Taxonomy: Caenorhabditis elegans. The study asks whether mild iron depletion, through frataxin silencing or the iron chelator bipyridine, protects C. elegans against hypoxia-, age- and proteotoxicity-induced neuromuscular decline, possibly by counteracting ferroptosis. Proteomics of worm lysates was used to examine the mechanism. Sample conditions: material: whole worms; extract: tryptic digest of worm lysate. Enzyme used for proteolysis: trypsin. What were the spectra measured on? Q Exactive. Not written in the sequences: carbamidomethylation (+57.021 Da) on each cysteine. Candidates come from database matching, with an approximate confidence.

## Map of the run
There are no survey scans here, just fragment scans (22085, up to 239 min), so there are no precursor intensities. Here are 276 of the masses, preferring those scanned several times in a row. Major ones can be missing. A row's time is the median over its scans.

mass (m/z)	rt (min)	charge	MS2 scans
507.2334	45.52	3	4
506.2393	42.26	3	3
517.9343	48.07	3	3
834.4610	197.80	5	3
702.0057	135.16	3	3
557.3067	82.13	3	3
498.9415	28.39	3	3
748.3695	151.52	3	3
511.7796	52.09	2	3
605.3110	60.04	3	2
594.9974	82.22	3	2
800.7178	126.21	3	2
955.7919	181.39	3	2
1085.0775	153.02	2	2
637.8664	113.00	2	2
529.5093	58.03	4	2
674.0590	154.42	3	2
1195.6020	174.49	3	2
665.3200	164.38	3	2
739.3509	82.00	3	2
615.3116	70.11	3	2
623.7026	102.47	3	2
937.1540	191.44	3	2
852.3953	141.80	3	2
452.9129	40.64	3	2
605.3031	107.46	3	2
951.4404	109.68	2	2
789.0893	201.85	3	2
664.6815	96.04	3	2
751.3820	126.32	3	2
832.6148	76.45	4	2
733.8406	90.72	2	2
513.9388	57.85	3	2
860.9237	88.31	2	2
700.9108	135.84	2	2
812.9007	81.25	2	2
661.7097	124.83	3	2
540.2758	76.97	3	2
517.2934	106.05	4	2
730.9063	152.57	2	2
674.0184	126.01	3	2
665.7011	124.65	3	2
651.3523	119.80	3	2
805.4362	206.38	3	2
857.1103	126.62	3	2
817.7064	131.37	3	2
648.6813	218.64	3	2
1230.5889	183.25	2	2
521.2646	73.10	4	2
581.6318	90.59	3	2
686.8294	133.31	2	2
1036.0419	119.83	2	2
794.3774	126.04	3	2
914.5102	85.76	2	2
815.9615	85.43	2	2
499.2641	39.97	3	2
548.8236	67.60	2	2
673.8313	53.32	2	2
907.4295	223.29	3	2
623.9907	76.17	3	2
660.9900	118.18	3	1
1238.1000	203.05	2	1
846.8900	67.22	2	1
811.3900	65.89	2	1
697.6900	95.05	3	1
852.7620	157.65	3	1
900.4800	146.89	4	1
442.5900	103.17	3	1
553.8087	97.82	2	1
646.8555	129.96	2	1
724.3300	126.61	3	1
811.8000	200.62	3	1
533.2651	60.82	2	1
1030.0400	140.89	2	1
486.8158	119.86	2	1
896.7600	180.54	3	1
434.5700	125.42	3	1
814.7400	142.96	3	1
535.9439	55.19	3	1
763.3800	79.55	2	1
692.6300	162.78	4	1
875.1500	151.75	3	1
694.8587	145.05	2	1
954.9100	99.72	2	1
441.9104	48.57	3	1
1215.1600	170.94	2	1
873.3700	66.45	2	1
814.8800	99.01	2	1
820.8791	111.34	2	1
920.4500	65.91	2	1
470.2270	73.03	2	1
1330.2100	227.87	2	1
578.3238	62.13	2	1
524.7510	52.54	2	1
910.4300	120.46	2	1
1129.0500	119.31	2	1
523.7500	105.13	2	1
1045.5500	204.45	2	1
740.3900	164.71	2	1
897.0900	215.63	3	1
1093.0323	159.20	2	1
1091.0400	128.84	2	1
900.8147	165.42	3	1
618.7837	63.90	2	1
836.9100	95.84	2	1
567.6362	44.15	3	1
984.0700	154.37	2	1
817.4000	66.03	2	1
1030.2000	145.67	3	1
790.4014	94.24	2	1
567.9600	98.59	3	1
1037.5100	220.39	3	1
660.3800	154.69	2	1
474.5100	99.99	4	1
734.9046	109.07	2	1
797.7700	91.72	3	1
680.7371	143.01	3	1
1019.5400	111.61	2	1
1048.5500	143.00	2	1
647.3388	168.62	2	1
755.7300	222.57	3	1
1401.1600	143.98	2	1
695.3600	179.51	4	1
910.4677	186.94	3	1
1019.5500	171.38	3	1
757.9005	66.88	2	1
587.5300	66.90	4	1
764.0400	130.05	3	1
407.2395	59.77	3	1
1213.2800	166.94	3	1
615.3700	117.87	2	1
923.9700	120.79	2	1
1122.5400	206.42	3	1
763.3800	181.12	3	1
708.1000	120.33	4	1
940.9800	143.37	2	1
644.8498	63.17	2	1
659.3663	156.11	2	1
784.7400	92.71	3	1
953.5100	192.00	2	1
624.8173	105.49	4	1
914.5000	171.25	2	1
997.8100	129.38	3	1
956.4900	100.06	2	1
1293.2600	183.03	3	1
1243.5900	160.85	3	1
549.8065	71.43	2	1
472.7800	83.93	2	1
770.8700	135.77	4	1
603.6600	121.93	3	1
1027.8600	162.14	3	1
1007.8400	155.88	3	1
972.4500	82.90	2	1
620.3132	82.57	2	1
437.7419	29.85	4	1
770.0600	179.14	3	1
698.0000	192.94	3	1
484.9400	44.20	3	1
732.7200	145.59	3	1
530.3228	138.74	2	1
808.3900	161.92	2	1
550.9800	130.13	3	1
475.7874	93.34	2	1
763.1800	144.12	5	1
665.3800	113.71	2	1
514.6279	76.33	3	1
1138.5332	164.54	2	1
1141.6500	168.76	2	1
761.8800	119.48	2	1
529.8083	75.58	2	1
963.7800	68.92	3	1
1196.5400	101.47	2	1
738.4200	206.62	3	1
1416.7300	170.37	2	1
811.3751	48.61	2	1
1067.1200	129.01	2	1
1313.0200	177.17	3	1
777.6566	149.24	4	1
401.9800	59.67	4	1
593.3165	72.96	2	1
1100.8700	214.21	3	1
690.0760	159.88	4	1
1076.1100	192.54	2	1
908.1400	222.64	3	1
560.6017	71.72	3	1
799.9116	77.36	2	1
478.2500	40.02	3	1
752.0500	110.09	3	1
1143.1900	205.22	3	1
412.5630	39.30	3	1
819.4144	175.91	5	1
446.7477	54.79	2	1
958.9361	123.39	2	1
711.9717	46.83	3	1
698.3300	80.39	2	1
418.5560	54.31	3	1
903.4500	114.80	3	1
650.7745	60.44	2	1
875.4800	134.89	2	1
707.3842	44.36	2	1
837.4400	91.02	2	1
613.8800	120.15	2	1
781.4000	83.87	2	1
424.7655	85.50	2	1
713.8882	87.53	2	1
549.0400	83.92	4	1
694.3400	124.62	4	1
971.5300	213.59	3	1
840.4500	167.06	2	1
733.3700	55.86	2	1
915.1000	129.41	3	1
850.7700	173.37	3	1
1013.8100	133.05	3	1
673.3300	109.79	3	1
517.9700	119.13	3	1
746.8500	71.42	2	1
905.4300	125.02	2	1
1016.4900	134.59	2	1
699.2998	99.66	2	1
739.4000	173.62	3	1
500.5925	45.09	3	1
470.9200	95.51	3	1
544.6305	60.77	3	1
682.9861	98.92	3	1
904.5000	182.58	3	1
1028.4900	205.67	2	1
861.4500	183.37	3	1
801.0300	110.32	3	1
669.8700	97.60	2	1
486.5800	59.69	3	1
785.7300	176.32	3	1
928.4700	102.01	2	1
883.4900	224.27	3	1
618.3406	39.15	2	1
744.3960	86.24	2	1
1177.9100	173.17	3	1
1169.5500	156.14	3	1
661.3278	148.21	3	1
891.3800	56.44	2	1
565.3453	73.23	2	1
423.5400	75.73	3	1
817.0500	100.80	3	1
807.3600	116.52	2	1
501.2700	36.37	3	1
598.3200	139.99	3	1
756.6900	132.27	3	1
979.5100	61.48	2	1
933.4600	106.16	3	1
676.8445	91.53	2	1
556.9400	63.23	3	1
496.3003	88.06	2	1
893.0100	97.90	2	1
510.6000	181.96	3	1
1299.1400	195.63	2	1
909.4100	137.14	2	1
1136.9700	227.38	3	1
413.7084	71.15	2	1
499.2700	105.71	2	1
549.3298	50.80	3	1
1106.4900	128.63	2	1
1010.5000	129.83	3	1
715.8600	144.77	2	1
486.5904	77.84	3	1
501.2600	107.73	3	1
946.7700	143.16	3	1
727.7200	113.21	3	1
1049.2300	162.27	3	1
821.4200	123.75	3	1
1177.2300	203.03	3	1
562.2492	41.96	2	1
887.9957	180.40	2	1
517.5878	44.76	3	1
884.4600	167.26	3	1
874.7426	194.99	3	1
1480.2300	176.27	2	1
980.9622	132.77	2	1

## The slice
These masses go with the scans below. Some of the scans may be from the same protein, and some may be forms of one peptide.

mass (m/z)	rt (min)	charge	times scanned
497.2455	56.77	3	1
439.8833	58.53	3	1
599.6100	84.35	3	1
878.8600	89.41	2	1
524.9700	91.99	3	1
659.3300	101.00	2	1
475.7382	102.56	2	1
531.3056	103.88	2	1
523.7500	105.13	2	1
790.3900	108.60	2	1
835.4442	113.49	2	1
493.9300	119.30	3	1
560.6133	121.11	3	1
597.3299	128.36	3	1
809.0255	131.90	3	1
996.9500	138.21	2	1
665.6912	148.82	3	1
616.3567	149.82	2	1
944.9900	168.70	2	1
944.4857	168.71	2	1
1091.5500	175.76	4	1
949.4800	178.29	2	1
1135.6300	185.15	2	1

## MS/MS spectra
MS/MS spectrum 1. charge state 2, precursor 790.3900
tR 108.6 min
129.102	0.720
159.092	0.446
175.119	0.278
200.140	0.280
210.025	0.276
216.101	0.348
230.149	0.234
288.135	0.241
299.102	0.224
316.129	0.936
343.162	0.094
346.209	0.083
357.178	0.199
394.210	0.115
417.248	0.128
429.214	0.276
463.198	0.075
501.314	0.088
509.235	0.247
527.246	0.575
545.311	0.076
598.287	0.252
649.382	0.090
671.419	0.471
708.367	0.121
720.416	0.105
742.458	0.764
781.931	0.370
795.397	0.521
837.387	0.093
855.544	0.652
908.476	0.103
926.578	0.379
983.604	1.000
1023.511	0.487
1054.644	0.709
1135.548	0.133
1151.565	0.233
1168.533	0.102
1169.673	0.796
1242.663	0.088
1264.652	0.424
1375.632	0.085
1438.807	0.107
Ranking:
#1 WELQDLSYQAAQK (confidence 99%)
Protein: UDP-Glucose Glycoprotein glucosylTransferase (uggt-1, Q9GPA0)
Assigned peaks: y1-H2O (129.102), Imm-W (159.092), a2 (288.135), b2 (316.129), y3 (346.209), LQD internal (357.178), y4 (417.248), b3 (429.214), y6 (708.367), y7 (795.397), y8 (908.476), y9 (1023.511), y10 (1151.565), y11 (1264.652)

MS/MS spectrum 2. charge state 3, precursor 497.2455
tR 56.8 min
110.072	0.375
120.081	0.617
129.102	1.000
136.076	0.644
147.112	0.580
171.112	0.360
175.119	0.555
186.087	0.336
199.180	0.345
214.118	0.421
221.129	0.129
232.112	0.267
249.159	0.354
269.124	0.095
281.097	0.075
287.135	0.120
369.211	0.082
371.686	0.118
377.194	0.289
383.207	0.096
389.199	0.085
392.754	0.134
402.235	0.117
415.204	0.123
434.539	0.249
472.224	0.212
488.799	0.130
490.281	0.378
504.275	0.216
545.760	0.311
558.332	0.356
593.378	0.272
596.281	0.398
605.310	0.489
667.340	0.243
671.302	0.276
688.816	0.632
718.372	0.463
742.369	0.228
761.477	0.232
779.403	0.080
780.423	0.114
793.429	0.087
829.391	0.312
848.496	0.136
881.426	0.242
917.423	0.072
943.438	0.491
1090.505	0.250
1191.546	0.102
Ranking:
#1 IGQTFNSHDIAMR (confidence 99%)
Protein: UDP-Glucose Glycoprotein glucosylTransferase (uggt-1, Q9GPA0)
Assigned peaks: Imm-H (110.072), Imm-F (120.081), b2 (171.112), y1 (175.119), GQ internal (186.087), GQT-H2O internal (269.124), GQT internal (287.135), y6++ (371.686), y3 (377.194), y7++ (415.204), y8++ (472.224), y4 (490.281), y9++ (545.760), y10++ (596.281), y5 (605.310), y12++ (688.816), y6 (742.369), y7 (829.391), y8 (943.438), y9 (1090.505), y10 (1191.546)

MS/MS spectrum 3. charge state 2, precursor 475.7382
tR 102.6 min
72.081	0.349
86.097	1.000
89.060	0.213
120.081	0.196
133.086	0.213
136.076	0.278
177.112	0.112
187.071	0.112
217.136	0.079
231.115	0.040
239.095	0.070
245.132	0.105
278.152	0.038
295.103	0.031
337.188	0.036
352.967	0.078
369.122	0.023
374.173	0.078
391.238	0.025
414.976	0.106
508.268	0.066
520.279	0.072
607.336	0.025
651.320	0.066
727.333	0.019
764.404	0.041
Ranking:
#1 ADLMELMK (confidence 99%)
Protein: UDP-Glucose Glycoprotein glucosylTransferase (uggt-1, Q9GPA0)
Assigned peaks: Imm-L/I (86.097), b2 (187.071), y2 (278.152), LME internal (374.173), y3 (391.238), y4 (520.279), y5 (651.320), y6 (764.404)

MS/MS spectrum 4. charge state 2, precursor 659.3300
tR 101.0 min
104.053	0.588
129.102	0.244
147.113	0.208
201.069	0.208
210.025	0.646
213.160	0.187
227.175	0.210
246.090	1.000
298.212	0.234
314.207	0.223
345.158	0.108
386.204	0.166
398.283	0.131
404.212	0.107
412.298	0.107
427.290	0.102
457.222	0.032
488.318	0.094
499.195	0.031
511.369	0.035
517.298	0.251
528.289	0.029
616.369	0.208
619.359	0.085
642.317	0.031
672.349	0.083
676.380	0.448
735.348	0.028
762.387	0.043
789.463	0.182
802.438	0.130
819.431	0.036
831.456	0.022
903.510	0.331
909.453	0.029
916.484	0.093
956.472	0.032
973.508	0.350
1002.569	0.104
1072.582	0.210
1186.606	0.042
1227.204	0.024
Ranking:
#1 MNVGNWVLEQK (confidence 90%)
Protein: UDP-Glucose Glycoprotein glucosylTransferase (uggt-1, Q9GPA0)
Assigned peaks: Imm-M (104.053), y1-H2O (129.102), y1 (147.113), VL internal (213.160), b2 (246.090), b3 (345.158), y3-H2O (386.204), y3 (404.212), VGNW internal (457.222), b5-NH3 (499.195), y4 (517.298), y5 (616.369), y6 (802.438), y7 (916.484), y8-NH3 (956.472), y8 (973.508), y9 (1072.582), y10 (1186.606)
Looks chimeric with: DGGSVNLGMTVIR [z=2] - y4 (488.318), y5 (619.359), y6 (676.380), y7 (789.463), y8 (903.510), y9 (1002.569)

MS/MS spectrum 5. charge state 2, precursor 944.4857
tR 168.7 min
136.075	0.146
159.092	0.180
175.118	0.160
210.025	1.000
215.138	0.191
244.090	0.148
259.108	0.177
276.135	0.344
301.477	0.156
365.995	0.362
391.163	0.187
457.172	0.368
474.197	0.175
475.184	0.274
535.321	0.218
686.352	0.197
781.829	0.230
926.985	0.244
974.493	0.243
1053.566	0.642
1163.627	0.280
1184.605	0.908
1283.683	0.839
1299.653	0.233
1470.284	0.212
Ranking:
#1 QFDTIVMANLGYFQLK (confidence 90%)
Protein: UDP-Glucose Glycoprotein glucosylTransferase (uggt-1, Q9GPA0)
Assigned peaks: Imm-Y (136.075), TI internal (215.138), b2-NH3 (259.108), b2 (276.135), b3 (391.163), b4-H2O (474.197), b4-NH3 (475.184), y4 (535.321), b6-H2O (686.352), y9 (1053.566), y10 (1184.605), y11 (1283.683)

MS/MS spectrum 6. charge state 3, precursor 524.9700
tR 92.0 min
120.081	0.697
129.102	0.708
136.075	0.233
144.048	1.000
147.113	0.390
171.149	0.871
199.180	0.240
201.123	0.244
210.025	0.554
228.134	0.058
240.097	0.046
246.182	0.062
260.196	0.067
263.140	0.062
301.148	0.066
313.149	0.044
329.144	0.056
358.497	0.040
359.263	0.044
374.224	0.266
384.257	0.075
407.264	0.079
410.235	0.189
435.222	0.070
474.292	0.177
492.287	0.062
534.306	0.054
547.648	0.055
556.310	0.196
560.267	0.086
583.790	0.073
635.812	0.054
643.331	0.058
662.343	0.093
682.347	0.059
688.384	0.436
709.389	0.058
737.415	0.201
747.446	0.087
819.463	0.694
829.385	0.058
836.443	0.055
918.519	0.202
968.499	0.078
Ranking:
#1 VVGDGVKVPESVFIK (confidence 90%)
Protein: CHK kinase-like domain-containing protein (CELE_H06H21.8, Q7YXH1)
Assigned peaks: Imm-F (120.081), y1-H2O (129.102), y1 (147.113), a2 (171.149), y2 (260.196), VGDG internal (329.144), GVKV internal (384.257), y3 (407.264), y7++ (410.235), PESVF internal (560.267), y14++ (737.415), y7 (819.463), y8 (918.519)

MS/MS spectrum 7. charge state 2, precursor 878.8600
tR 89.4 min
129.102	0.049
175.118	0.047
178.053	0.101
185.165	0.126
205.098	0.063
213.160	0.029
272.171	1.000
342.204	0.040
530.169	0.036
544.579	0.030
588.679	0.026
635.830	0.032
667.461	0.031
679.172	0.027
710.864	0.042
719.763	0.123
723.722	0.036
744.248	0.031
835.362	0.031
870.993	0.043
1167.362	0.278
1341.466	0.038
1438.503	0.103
Ranking:
#1 FGLPSDDDDEYDDPR isolated at M+1 (confidence 80%)
#2 another sequence or form (confidence 20%)
Assigned peaks: y1 (175.118), b2 (205.098), y2 (272.171), PSDDD internal (530.169), y12++ (719.763), y11 (1341.466), y12 (1438.503)

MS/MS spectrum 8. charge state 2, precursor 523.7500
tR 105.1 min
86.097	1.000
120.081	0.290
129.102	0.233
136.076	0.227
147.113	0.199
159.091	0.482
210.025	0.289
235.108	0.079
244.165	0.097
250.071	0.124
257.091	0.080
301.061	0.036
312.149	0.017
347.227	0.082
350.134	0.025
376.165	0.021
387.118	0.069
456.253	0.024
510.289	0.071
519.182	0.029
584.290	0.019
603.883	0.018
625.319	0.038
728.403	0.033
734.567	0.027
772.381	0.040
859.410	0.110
Ranking:
#1 WSFDYSIK isolated at M+1 (confidence 99%)
Protein: CHK kinase-like domain-containing protein (CELE_H06H21.8, Q7YXH1)
Assigned peaks: Imm-L/I (86.097), Imm-F (120.081), y1-H2O (129.102), Imm-Y (136.076), y1 (147.113), Imm-W (159.091), SF internal (235.108), y3 (347.227), SFD internal (350.134), y4 (510.289), y5 (625.319), y6 (772.381), y7 (859.410)

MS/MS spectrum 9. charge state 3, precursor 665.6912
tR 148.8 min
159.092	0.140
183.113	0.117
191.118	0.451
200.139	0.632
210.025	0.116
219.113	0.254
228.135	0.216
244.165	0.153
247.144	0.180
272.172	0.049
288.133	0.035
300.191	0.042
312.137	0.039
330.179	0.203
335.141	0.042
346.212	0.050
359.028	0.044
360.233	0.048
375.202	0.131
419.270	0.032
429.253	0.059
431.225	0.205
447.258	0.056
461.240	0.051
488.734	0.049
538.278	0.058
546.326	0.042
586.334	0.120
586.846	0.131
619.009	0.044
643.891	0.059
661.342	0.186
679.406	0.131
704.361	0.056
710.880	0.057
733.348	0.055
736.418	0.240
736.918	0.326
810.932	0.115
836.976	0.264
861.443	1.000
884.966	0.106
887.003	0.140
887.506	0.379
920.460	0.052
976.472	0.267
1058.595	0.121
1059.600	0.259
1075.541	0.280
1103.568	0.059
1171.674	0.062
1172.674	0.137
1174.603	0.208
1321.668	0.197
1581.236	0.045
Ranking:
#1 NLFSLVFVVDPSTSEGRK (confidence 99%)
Protein: UDP-Glucose Glycoprotein glucosylTransferase (uggt-1, Q9GPA0)
Assigned peaks: a2 (200.139), b2 (228.135), VF internal (247.144), SLV internal (300.191), y6-H2O++ (330.179), VFV internal (346.212), y3 (360.233), b3 (375.202), y8++ (431.225), FSLV internal (447.258), FVVD internal (461.240), y9++ (488.734), y10++ (538.278), y12++ (661.342), y13++ (710.880), y15++ (810.932), y8 (861.443), y9 (976.472), y10 (1075.541), y11 (1174.603), y12 (1321.668)

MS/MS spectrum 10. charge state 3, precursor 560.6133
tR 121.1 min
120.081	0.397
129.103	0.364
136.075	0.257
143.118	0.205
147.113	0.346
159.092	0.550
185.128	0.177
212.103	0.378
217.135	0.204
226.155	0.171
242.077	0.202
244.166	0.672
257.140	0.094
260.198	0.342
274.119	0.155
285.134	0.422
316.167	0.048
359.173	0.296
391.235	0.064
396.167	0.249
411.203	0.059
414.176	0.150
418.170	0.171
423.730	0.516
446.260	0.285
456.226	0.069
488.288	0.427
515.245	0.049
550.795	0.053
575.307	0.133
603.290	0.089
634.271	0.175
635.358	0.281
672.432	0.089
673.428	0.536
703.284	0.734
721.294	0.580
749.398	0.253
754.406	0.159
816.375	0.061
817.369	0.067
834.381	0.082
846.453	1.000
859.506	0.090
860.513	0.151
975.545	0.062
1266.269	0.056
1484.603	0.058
Ranking:
#1 HFEYGSIPNFPFPK (confidence 99%)
Protein: CHK kinase-like domain-containing protein (CELE_H06H21.8, Q7YXH1)
Assigned peaks: Imm-F (120.081), y1-H2O (129.103), Imm-Y (136.075), y1 (147.113), PN internal (212.103), y2-H2O (226.155), y2 (244.166), a2 (257.140), b2 (285.134), PNF internal (359.173), y3 (391.235), b3-H2O (396.167), b3 (414.176), y7++ (423.730), PNFP internal (456.226), y4 (488.288), PNFPF internal (603.290), b5 (634.271), y5 (635.358), b6-H2O (703.284), b6 (721.294), y6 (749.398), b7-H2O (816.375), b7 (834.381), y7 (846.453)

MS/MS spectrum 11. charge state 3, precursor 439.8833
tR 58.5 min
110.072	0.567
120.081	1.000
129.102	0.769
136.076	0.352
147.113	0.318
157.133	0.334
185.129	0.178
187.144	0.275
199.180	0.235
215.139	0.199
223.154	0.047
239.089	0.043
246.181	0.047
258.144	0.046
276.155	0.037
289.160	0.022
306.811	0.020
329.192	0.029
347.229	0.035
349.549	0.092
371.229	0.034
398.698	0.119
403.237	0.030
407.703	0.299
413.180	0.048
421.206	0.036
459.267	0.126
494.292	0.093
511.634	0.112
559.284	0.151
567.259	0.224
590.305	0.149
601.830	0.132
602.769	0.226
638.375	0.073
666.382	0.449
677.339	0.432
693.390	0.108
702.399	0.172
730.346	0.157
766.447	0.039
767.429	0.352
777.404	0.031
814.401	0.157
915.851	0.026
Ranking:
#1 LADGFHSMGINR (confidence 99%)
Protein: UDP-Glucose Glycoprotein glucosylTransferase (uggt-1, Q9GPA0)
Assigned peaks: Imm-H (110.072), Imm-F (120.081), a2 (157.133), b2 (185.129), y2 (289.160), y7-H2O++ (398.698), y7++ (407.703), y4 (459.267), y10++ (567.259), y5 (590.305), y11++ (602.769), y6 (677.339), y7 (814.401)

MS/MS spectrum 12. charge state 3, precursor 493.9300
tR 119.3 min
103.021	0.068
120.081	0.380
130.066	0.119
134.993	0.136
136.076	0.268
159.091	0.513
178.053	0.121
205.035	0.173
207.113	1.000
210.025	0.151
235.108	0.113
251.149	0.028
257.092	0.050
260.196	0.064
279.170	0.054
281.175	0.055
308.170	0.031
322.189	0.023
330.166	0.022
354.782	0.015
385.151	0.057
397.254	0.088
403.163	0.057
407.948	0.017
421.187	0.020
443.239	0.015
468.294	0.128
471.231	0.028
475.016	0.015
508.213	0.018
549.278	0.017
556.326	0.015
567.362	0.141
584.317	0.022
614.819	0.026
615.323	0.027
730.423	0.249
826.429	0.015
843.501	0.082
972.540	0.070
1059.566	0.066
Ranking:
#1 SFWSEIYVAHLK (confidence 90%)
Protein: CHK kinase-like domain-containing protein (CELE_H06H21.8, Q7YXH1)
Assigned peaks: Imm-F (120.081), Imm-Y (136.076), Imm-W (159.091), a2 (207.113), b2 (235.108), HL internal (251.149), y2 (260.196), VAH internal (308.170), AHL internal (322.189), SEI internal (330.166), WSE-H2O internal (385.151), y3 (397.254), WSE internal (403.163), b3 (421.187), y4 (468.294), YVAH internal (471.231), b4 (508.213), y5 (567.362), y10-NH3++ (614.819), y10-NH3++ 13C (615.323), y6 (730.423), y7 (843.501), y8 (972.540), y9 (1059.566)

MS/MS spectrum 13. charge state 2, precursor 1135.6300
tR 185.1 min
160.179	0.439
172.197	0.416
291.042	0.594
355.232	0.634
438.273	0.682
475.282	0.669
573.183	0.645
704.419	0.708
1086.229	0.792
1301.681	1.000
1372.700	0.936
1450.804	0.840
Ranking:
#1 QLLTLSLQAPDSWIVEAVSAK isolated at M+1 (confidence 60%)
#2 another sequence or form (confidence 40%)
Protein: UDP-Glucose Glycoprotein glucosylTransferase (uggt-1, Q9GPA0), if the peptide is right
Assigned peaks: b3 (355.232), b4-H2O (438.273), y5 (475.282), y12 (1301.681), y13 (1372.700)

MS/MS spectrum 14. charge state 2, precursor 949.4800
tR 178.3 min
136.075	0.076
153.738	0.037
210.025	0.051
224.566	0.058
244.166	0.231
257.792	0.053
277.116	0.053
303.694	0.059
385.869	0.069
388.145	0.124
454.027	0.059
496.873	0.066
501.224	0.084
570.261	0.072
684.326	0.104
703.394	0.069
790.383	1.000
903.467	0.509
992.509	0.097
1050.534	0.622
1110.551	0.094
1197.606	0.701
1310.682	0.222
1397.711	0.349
Ranking:
#1 SGDQLSLFFLPFQENR (confidence 90%)
Protein: AO13 ankyrin (unc-44, Q17343)
Assigned peaks: b4 (388.145), b5 (501.224), b7-NH3 (684.326), y6 (790.383), y7 (903.467), y8 (1050.534), y9 (1197.606), y10 (1310.682), y11 (1397.711)

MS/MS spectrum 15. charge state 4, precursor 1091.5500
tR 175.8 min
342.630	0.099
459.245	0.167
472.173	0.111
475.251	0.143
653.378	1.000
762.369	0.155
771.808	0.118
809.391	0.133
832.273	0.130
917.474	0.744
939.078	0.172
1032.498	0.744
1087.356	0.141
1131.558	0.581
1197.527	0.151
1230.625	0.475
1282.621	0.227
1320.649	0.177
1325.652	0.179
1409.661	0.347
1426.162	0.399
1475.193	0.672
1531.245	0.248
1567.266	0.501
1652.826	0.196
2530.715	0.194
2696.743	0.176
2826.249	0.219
Ranking:
#1 TWVSIQGDEHSVVTLPADEMDRPAVDVLAVVDPLTMEAQK isolated at M+1 (confidence 60%)
#2 another sequence or form (confidence 40%)
Protein: UDP-Glucose Glycoprotein glucosylTransferase (uggt-1, Q9GPA0), if the peptide is right
Assigned peaks: y8++ (459.245), y4 (475.251), y8 (917.474), y9 (1032.498), y10 (1131.558), y11 (1230.625), b23++ (1282.621), b28++ (1531.245), b15 (1652.826)

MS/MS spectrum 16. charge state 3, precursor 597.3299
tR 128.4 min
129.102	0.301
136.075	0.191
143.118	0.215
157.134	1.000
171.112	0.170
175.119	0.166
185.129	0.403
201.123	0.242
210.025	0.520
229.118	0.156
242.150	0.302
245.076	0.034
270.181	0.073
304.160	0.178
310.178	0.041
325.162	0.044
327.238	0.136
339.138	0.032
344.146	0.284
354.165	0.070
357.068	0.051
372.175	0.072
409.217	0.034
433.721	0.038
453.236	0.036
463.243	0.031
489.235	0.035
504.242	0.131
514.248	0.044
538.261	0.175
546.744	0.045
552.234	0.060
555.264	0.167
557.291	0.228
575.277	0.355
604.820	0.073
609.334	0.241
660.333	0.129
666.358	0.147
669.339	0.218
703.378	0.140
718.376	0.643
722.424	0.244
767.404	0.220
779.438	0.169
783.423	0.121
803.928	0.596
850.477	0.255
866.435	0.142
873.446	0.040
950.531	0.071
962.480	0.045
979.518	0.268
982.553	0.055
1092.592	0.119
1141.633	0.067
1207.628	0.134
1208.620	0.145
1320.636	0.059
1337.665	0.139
Ranking:
#1 ALGIVEDIEALKNNYK (confidence 99%)
Protein: CHK kinase-like domain-containing protein (CELE_H06H21.8, Q7YXH1)
Assigned peaks: y1-H2O (129.102), Imm-Y (136.075), a2 (157.134), b2 (185.129), b3 (242.150), GIV internal (270.181), y2 (310.178), VED internal (344.146), y4 (538.261), y11-NH3++ (660.333), y5 (666.358), y12++ (718.376), y6 (779.438), y7 (850.477), y8 (979.518), y9 (1092.592), y10 (1207.628)

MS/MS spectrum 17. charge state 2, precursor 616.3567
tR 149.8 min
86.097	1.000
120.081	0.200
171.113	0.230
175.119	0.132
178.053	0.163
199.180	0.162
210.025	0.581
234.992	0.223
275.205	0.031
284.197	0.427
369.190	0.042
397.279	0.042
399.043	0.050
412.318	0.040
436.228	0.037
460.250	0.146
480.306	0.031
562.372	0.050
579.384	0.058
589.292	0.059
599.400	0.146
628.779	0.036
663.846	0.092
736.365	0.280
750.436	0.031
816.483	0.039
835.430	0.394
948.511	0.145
Ranking:
#1 GLLIVFEGLDR (confidence 99%)
Protein: Thymidylate kinase (dtmk-1, Q22018)
Assigned peaks: Imm-L/I (86.097), Imm-F (120.081), b2 (171.113), y1 (175.119), b3 (284.197), b4 (397.279), y4 (460.250), y5 (589.292), y6 (736.365), y7 (835.430), y8 (948.511)

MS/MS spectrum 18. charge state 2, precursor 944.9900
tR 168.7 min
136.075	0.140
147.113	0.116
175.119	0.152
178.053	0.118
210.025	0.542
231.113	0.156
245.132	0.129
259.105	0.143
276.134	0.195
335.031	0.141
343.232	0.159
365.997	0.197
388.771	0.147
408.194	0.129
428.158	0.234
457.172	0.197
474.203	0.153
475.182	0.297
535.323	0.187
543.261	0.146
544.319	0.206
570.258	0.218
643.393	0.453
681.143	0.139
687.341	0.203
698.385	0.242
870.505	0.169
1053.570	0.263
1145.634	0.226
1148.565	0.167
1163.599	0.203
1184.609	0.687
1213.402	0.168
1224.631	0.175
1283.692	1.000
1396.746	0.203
Ranking:
#1 QFDTIVMANLGYFQLK isolated at M+1 (confidence 99%)
Protein: UDP-Glucose Glycoprotein glucosylTransferase (uggt-1, Q9GPA0)
Assigned peaks: Imm-Y (136.075), y1 (147.113), b2-NH3 (259.105), b2 (276.134), b4-NH3 (475.182), y4 (535.323), y5 (698.385), y9 (1053.570), y10 (1184.609)

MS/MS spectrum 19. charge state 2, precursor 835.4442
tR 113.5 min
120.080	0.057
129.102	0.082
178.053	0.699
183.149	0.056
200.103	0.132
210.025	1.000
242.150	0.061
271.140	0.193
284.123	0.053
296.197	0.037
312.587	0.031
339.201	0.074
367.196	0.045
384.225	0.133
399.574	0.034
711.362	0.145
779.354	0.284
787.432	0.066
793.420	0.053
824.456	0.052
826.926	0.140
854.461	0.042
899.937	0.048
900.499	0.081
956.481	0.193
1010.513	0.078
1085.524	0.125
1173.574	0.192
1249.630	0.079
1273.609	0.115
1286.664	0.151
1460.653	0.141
Ranking:
#1 QAAILYGELGTTSFAK (confidence 90%)
Protein: UDP-Glucose Glycoprotein glucosylTransferase (uggt-1, Q9GPA0)
Assigned peaks: Imm-F (120.080), y1-H2O (129.102), b2 (200.103), b3 (271.140), b4-NH3 (367.196), b4 (384.225), y7 (711.362), y8 (824.456), precursor-NH3++ (826.926), y10 (1010.513), y11 (1173.574), y12 (1286.664)

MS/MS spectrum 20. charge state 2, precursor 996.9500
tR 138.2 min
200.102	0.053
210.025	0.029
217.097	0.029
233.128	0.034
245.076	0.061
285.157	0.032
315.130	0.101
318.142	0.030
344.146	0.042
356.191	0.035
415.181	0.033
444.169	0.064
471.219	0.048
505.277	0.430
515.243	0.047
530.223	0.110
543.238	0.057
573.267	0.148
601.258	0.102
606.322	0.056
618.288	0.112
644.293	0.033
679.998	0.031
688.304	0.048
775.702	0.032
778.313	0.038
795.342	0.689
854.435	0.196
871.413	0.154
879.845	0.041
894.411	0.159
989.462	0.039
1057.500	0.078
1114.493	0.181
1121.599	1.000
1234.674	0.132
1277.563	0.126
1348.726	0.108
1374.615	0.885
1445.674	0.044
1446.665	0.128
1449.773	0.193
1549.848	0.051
Ranking:
#1 FDLGNAPYGYVPFCESR isolated at M+1 (confidence 90%)
Protein: UDP-Glucose Glycoprotein glucosylTransferase (uggt-1, Q9GPA0)
Assigned peaks: LGN internal (285.157), PYG internal (318.142), LGNA internal (356.191), b5-NH3 (530.223), b6-NH3 (601.258), b6 (618.288), y6-NH3 (778.313), y6 (795.342), y7 (894.411), y9 (1114.493), y10 (1277.563), y11 (1374.615), y12 (1445.674)

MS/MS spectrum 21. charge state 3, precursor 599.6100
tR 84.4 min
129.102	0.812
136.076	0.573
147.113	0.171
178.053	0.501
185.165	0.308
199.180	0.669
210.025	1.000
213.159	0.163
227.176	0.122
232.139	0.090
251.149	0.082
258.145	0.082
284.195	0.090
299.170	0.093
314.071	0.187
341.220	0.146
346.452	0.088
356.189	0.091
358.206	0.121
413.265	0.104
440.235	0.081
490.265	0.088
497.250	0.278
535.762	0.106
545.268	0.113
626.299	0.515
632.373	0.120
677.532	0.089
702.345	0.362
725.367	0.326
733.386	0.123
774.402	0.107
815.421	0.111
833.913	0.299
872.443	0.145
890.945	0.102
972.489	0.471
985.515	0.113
Ranking:
#1 DDKSYVESFVEGAHGR isolated at M+1 (confidence 90%)
Protein: CHK kinase-like domain-containing protein (CELE_H06H21.8, Q7YXH1)
Assigned peaks: Imm-Y (136.076), y2 (232.139), y4 (440.235), y5 (497.250), y6 (626.299), y7 (725.367), y8 (872.443)

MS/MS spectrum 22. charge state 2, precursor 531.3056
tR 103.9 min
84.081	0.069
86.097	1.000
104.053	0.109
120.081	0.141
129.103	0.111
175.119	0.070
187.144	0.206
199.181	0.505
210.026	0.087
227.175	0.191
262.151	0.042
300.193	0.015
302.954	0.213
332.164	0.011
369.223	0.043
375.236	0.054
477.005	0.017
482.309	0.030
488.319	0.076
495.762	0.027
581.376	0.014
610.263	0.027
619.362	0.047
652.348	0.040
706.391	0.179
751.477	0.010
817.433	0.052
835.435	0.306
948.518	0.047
Ranking:
#1 LLESMLLSR (confidence 99%)
Protein: UDP-Glucose Glycoprotein glucosylTransferase (uggt-1, Q9GPA0)
Assigned peaks: Imm-L/I (86.097), Imm-M (104.053), y1 (175.119), a2 (199.181), b2 (227.175), y2 (262.151), SML internal (332.164), y3 (375.236), y4 (488.319), y5 (619.362), y6 (706.391), y7 (835.435), y8 (948.518)

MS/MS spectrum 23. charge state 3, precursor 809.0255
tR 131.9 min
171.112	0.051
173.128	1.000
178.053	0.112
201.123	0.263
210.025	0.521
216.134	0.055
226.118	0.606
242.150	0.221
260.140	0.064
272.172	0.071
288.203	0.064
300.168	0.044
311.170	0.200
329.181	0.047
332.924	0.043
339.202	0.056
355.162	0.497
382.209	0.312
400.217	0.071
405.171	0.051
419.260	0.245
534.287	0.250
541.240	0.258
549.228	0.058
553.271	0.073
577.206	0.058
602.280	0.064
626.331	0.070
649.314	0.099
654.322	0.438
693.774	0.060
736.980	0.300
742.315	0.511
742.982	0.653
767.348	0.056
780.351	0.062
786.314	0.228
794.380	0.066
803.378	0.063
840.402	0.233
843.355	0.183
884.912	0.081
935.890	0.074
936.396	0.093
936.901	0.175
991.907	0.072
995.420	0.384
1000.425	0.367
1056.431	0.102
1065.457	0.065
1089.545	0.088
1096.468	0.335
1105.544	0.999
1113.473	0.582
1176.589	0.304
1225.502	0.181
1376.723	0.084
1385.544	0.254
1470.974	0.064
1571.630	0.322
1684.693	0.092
Ranking:
#1 SLPQEWLWCETWCDDGSKK (confidence 98%)
Protein: UDP-Glucose Glycoprotein glucosylTransferase (uggt-1, Q9GPA0)
Assigned peaks: a2 (173.128), b2 (201.123), LPQ internal (339.202), PQE internal (355.162), y7++ (405.171), y4 (419.260), y5 (534.287), PQEW internal (541.240), WCET internal (577.206), y6 (649.314), PQEWL internal (654.322), y17+++ (742.315), y12++ (786.314), PQEWLW internal (840.402), y14++ (935.890), y14++ 13C (936.396), y14++ 13C2 (936.901), y15-NH3++ (991.907), y8 (995.420), y15++ (1000.425), y9 (1096.468), y10 (1225.502), y11 (1385.544), y12 (1571.630), y13 (1684.693)

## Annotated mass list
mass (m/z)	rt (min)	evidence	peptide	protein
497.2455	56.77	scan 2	IGQTFNSHDIAMR	uggt-1
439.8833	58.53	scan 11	LADGFHSMGINR	uggt-1
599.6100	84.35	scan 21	DDKSYVESFVEGAHGR isolated at M+1	CHK kinase-like domain-containing protein (Q7YXH1)
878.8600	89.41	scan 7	FGLPSDDDDEYDDPR isolated at M+1 (uncertain)	-
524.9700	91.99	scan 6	VVGDGVKVPESVFIK	CHK kinase-like domain-containing protein (Q7YXH1)
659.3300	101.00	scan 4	MNVGNWVLEQK	uggt-1
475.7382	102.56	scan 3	ADLMELMK	uggt-1
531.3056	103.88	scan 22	LLESMLLSR	uggt-1
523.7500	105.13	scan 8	WSFDYSIK isolated at M+1	CHK kinase-like domain-containing protein (Q7YXH1)
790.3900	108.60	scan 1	WELQDLSYQAAQK	uggt-1
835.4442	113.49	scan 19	QAAILYGELGTTSFAK	uggt-1
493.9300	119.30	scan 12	SFWSEIYVAHLK	CHK kinase-like domain-containing protein (Q7YXH1)
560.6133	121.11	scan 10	HFEYGSIPNFPFPK	CHK kinase-like domain-containing protein (Q7YXH1)
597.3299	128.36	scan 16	ALGIVEDIEALKNNYK	CHK kinase-like domain-containing protein (Q7YXH1)
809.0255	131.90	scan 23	SLPQEWLWCETWCDDGSKK	uggt-1
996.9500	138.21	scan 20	FDLGNAPYGYVPFCESR isolated at M+1	uggt-1
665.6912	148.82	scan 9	NLFSLVFVVDPSTSEGRK	uggt-1
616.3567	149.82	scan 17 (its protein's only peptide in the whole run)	GLLIVFEGLDR	dtmk-1 (rests on one peptide)
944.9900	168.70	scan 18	QFDTIVMANLGYFQLK isolated at M+1	uggt-1
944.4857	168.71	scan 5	QFDTIVMANLGYFQLK	uggt-1
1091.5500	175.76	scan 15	TWVSIQGDEHSVVTLPADEMDRPAVDVLAVVDPLTMEAQK isolated at M+1 (uncertain)	uggt-1, if the peptide is right
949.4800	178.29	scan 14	SGDQLSLFFLPFQENR	unc-44
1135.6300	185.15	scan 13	QLLTLSLQAPDSWIVEAVSAK isolated at M+1 (uncertain)	uggt-1, if the peptide is right

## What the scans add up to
- Scans 1, 2, 3, 4, 5, 9, 11, 18, 19, 20, 22 and 23: 11 peptides of UDP-Glucose Glycoprotein glucosylTransferase (uggt-1, Q9GPA0). These scans cover residues 168-183, 283-295, 381-392, 457-474, 478-490, 640-650, 871-879, 1099-1114, 1311-1335 and 1413-1431 of its 1493 residues. Scans 13 and 15 may belong here too.
- Scans 6, 8, 10, 12, 16 and 21: 6 peptides of CHK kinase-like domain-containing protein (CELE_H06H21.8, Q7YXH1). These scans cover residues 38-64, 101-114, 170-185, 221-228 and 373-388 of its 388 residues.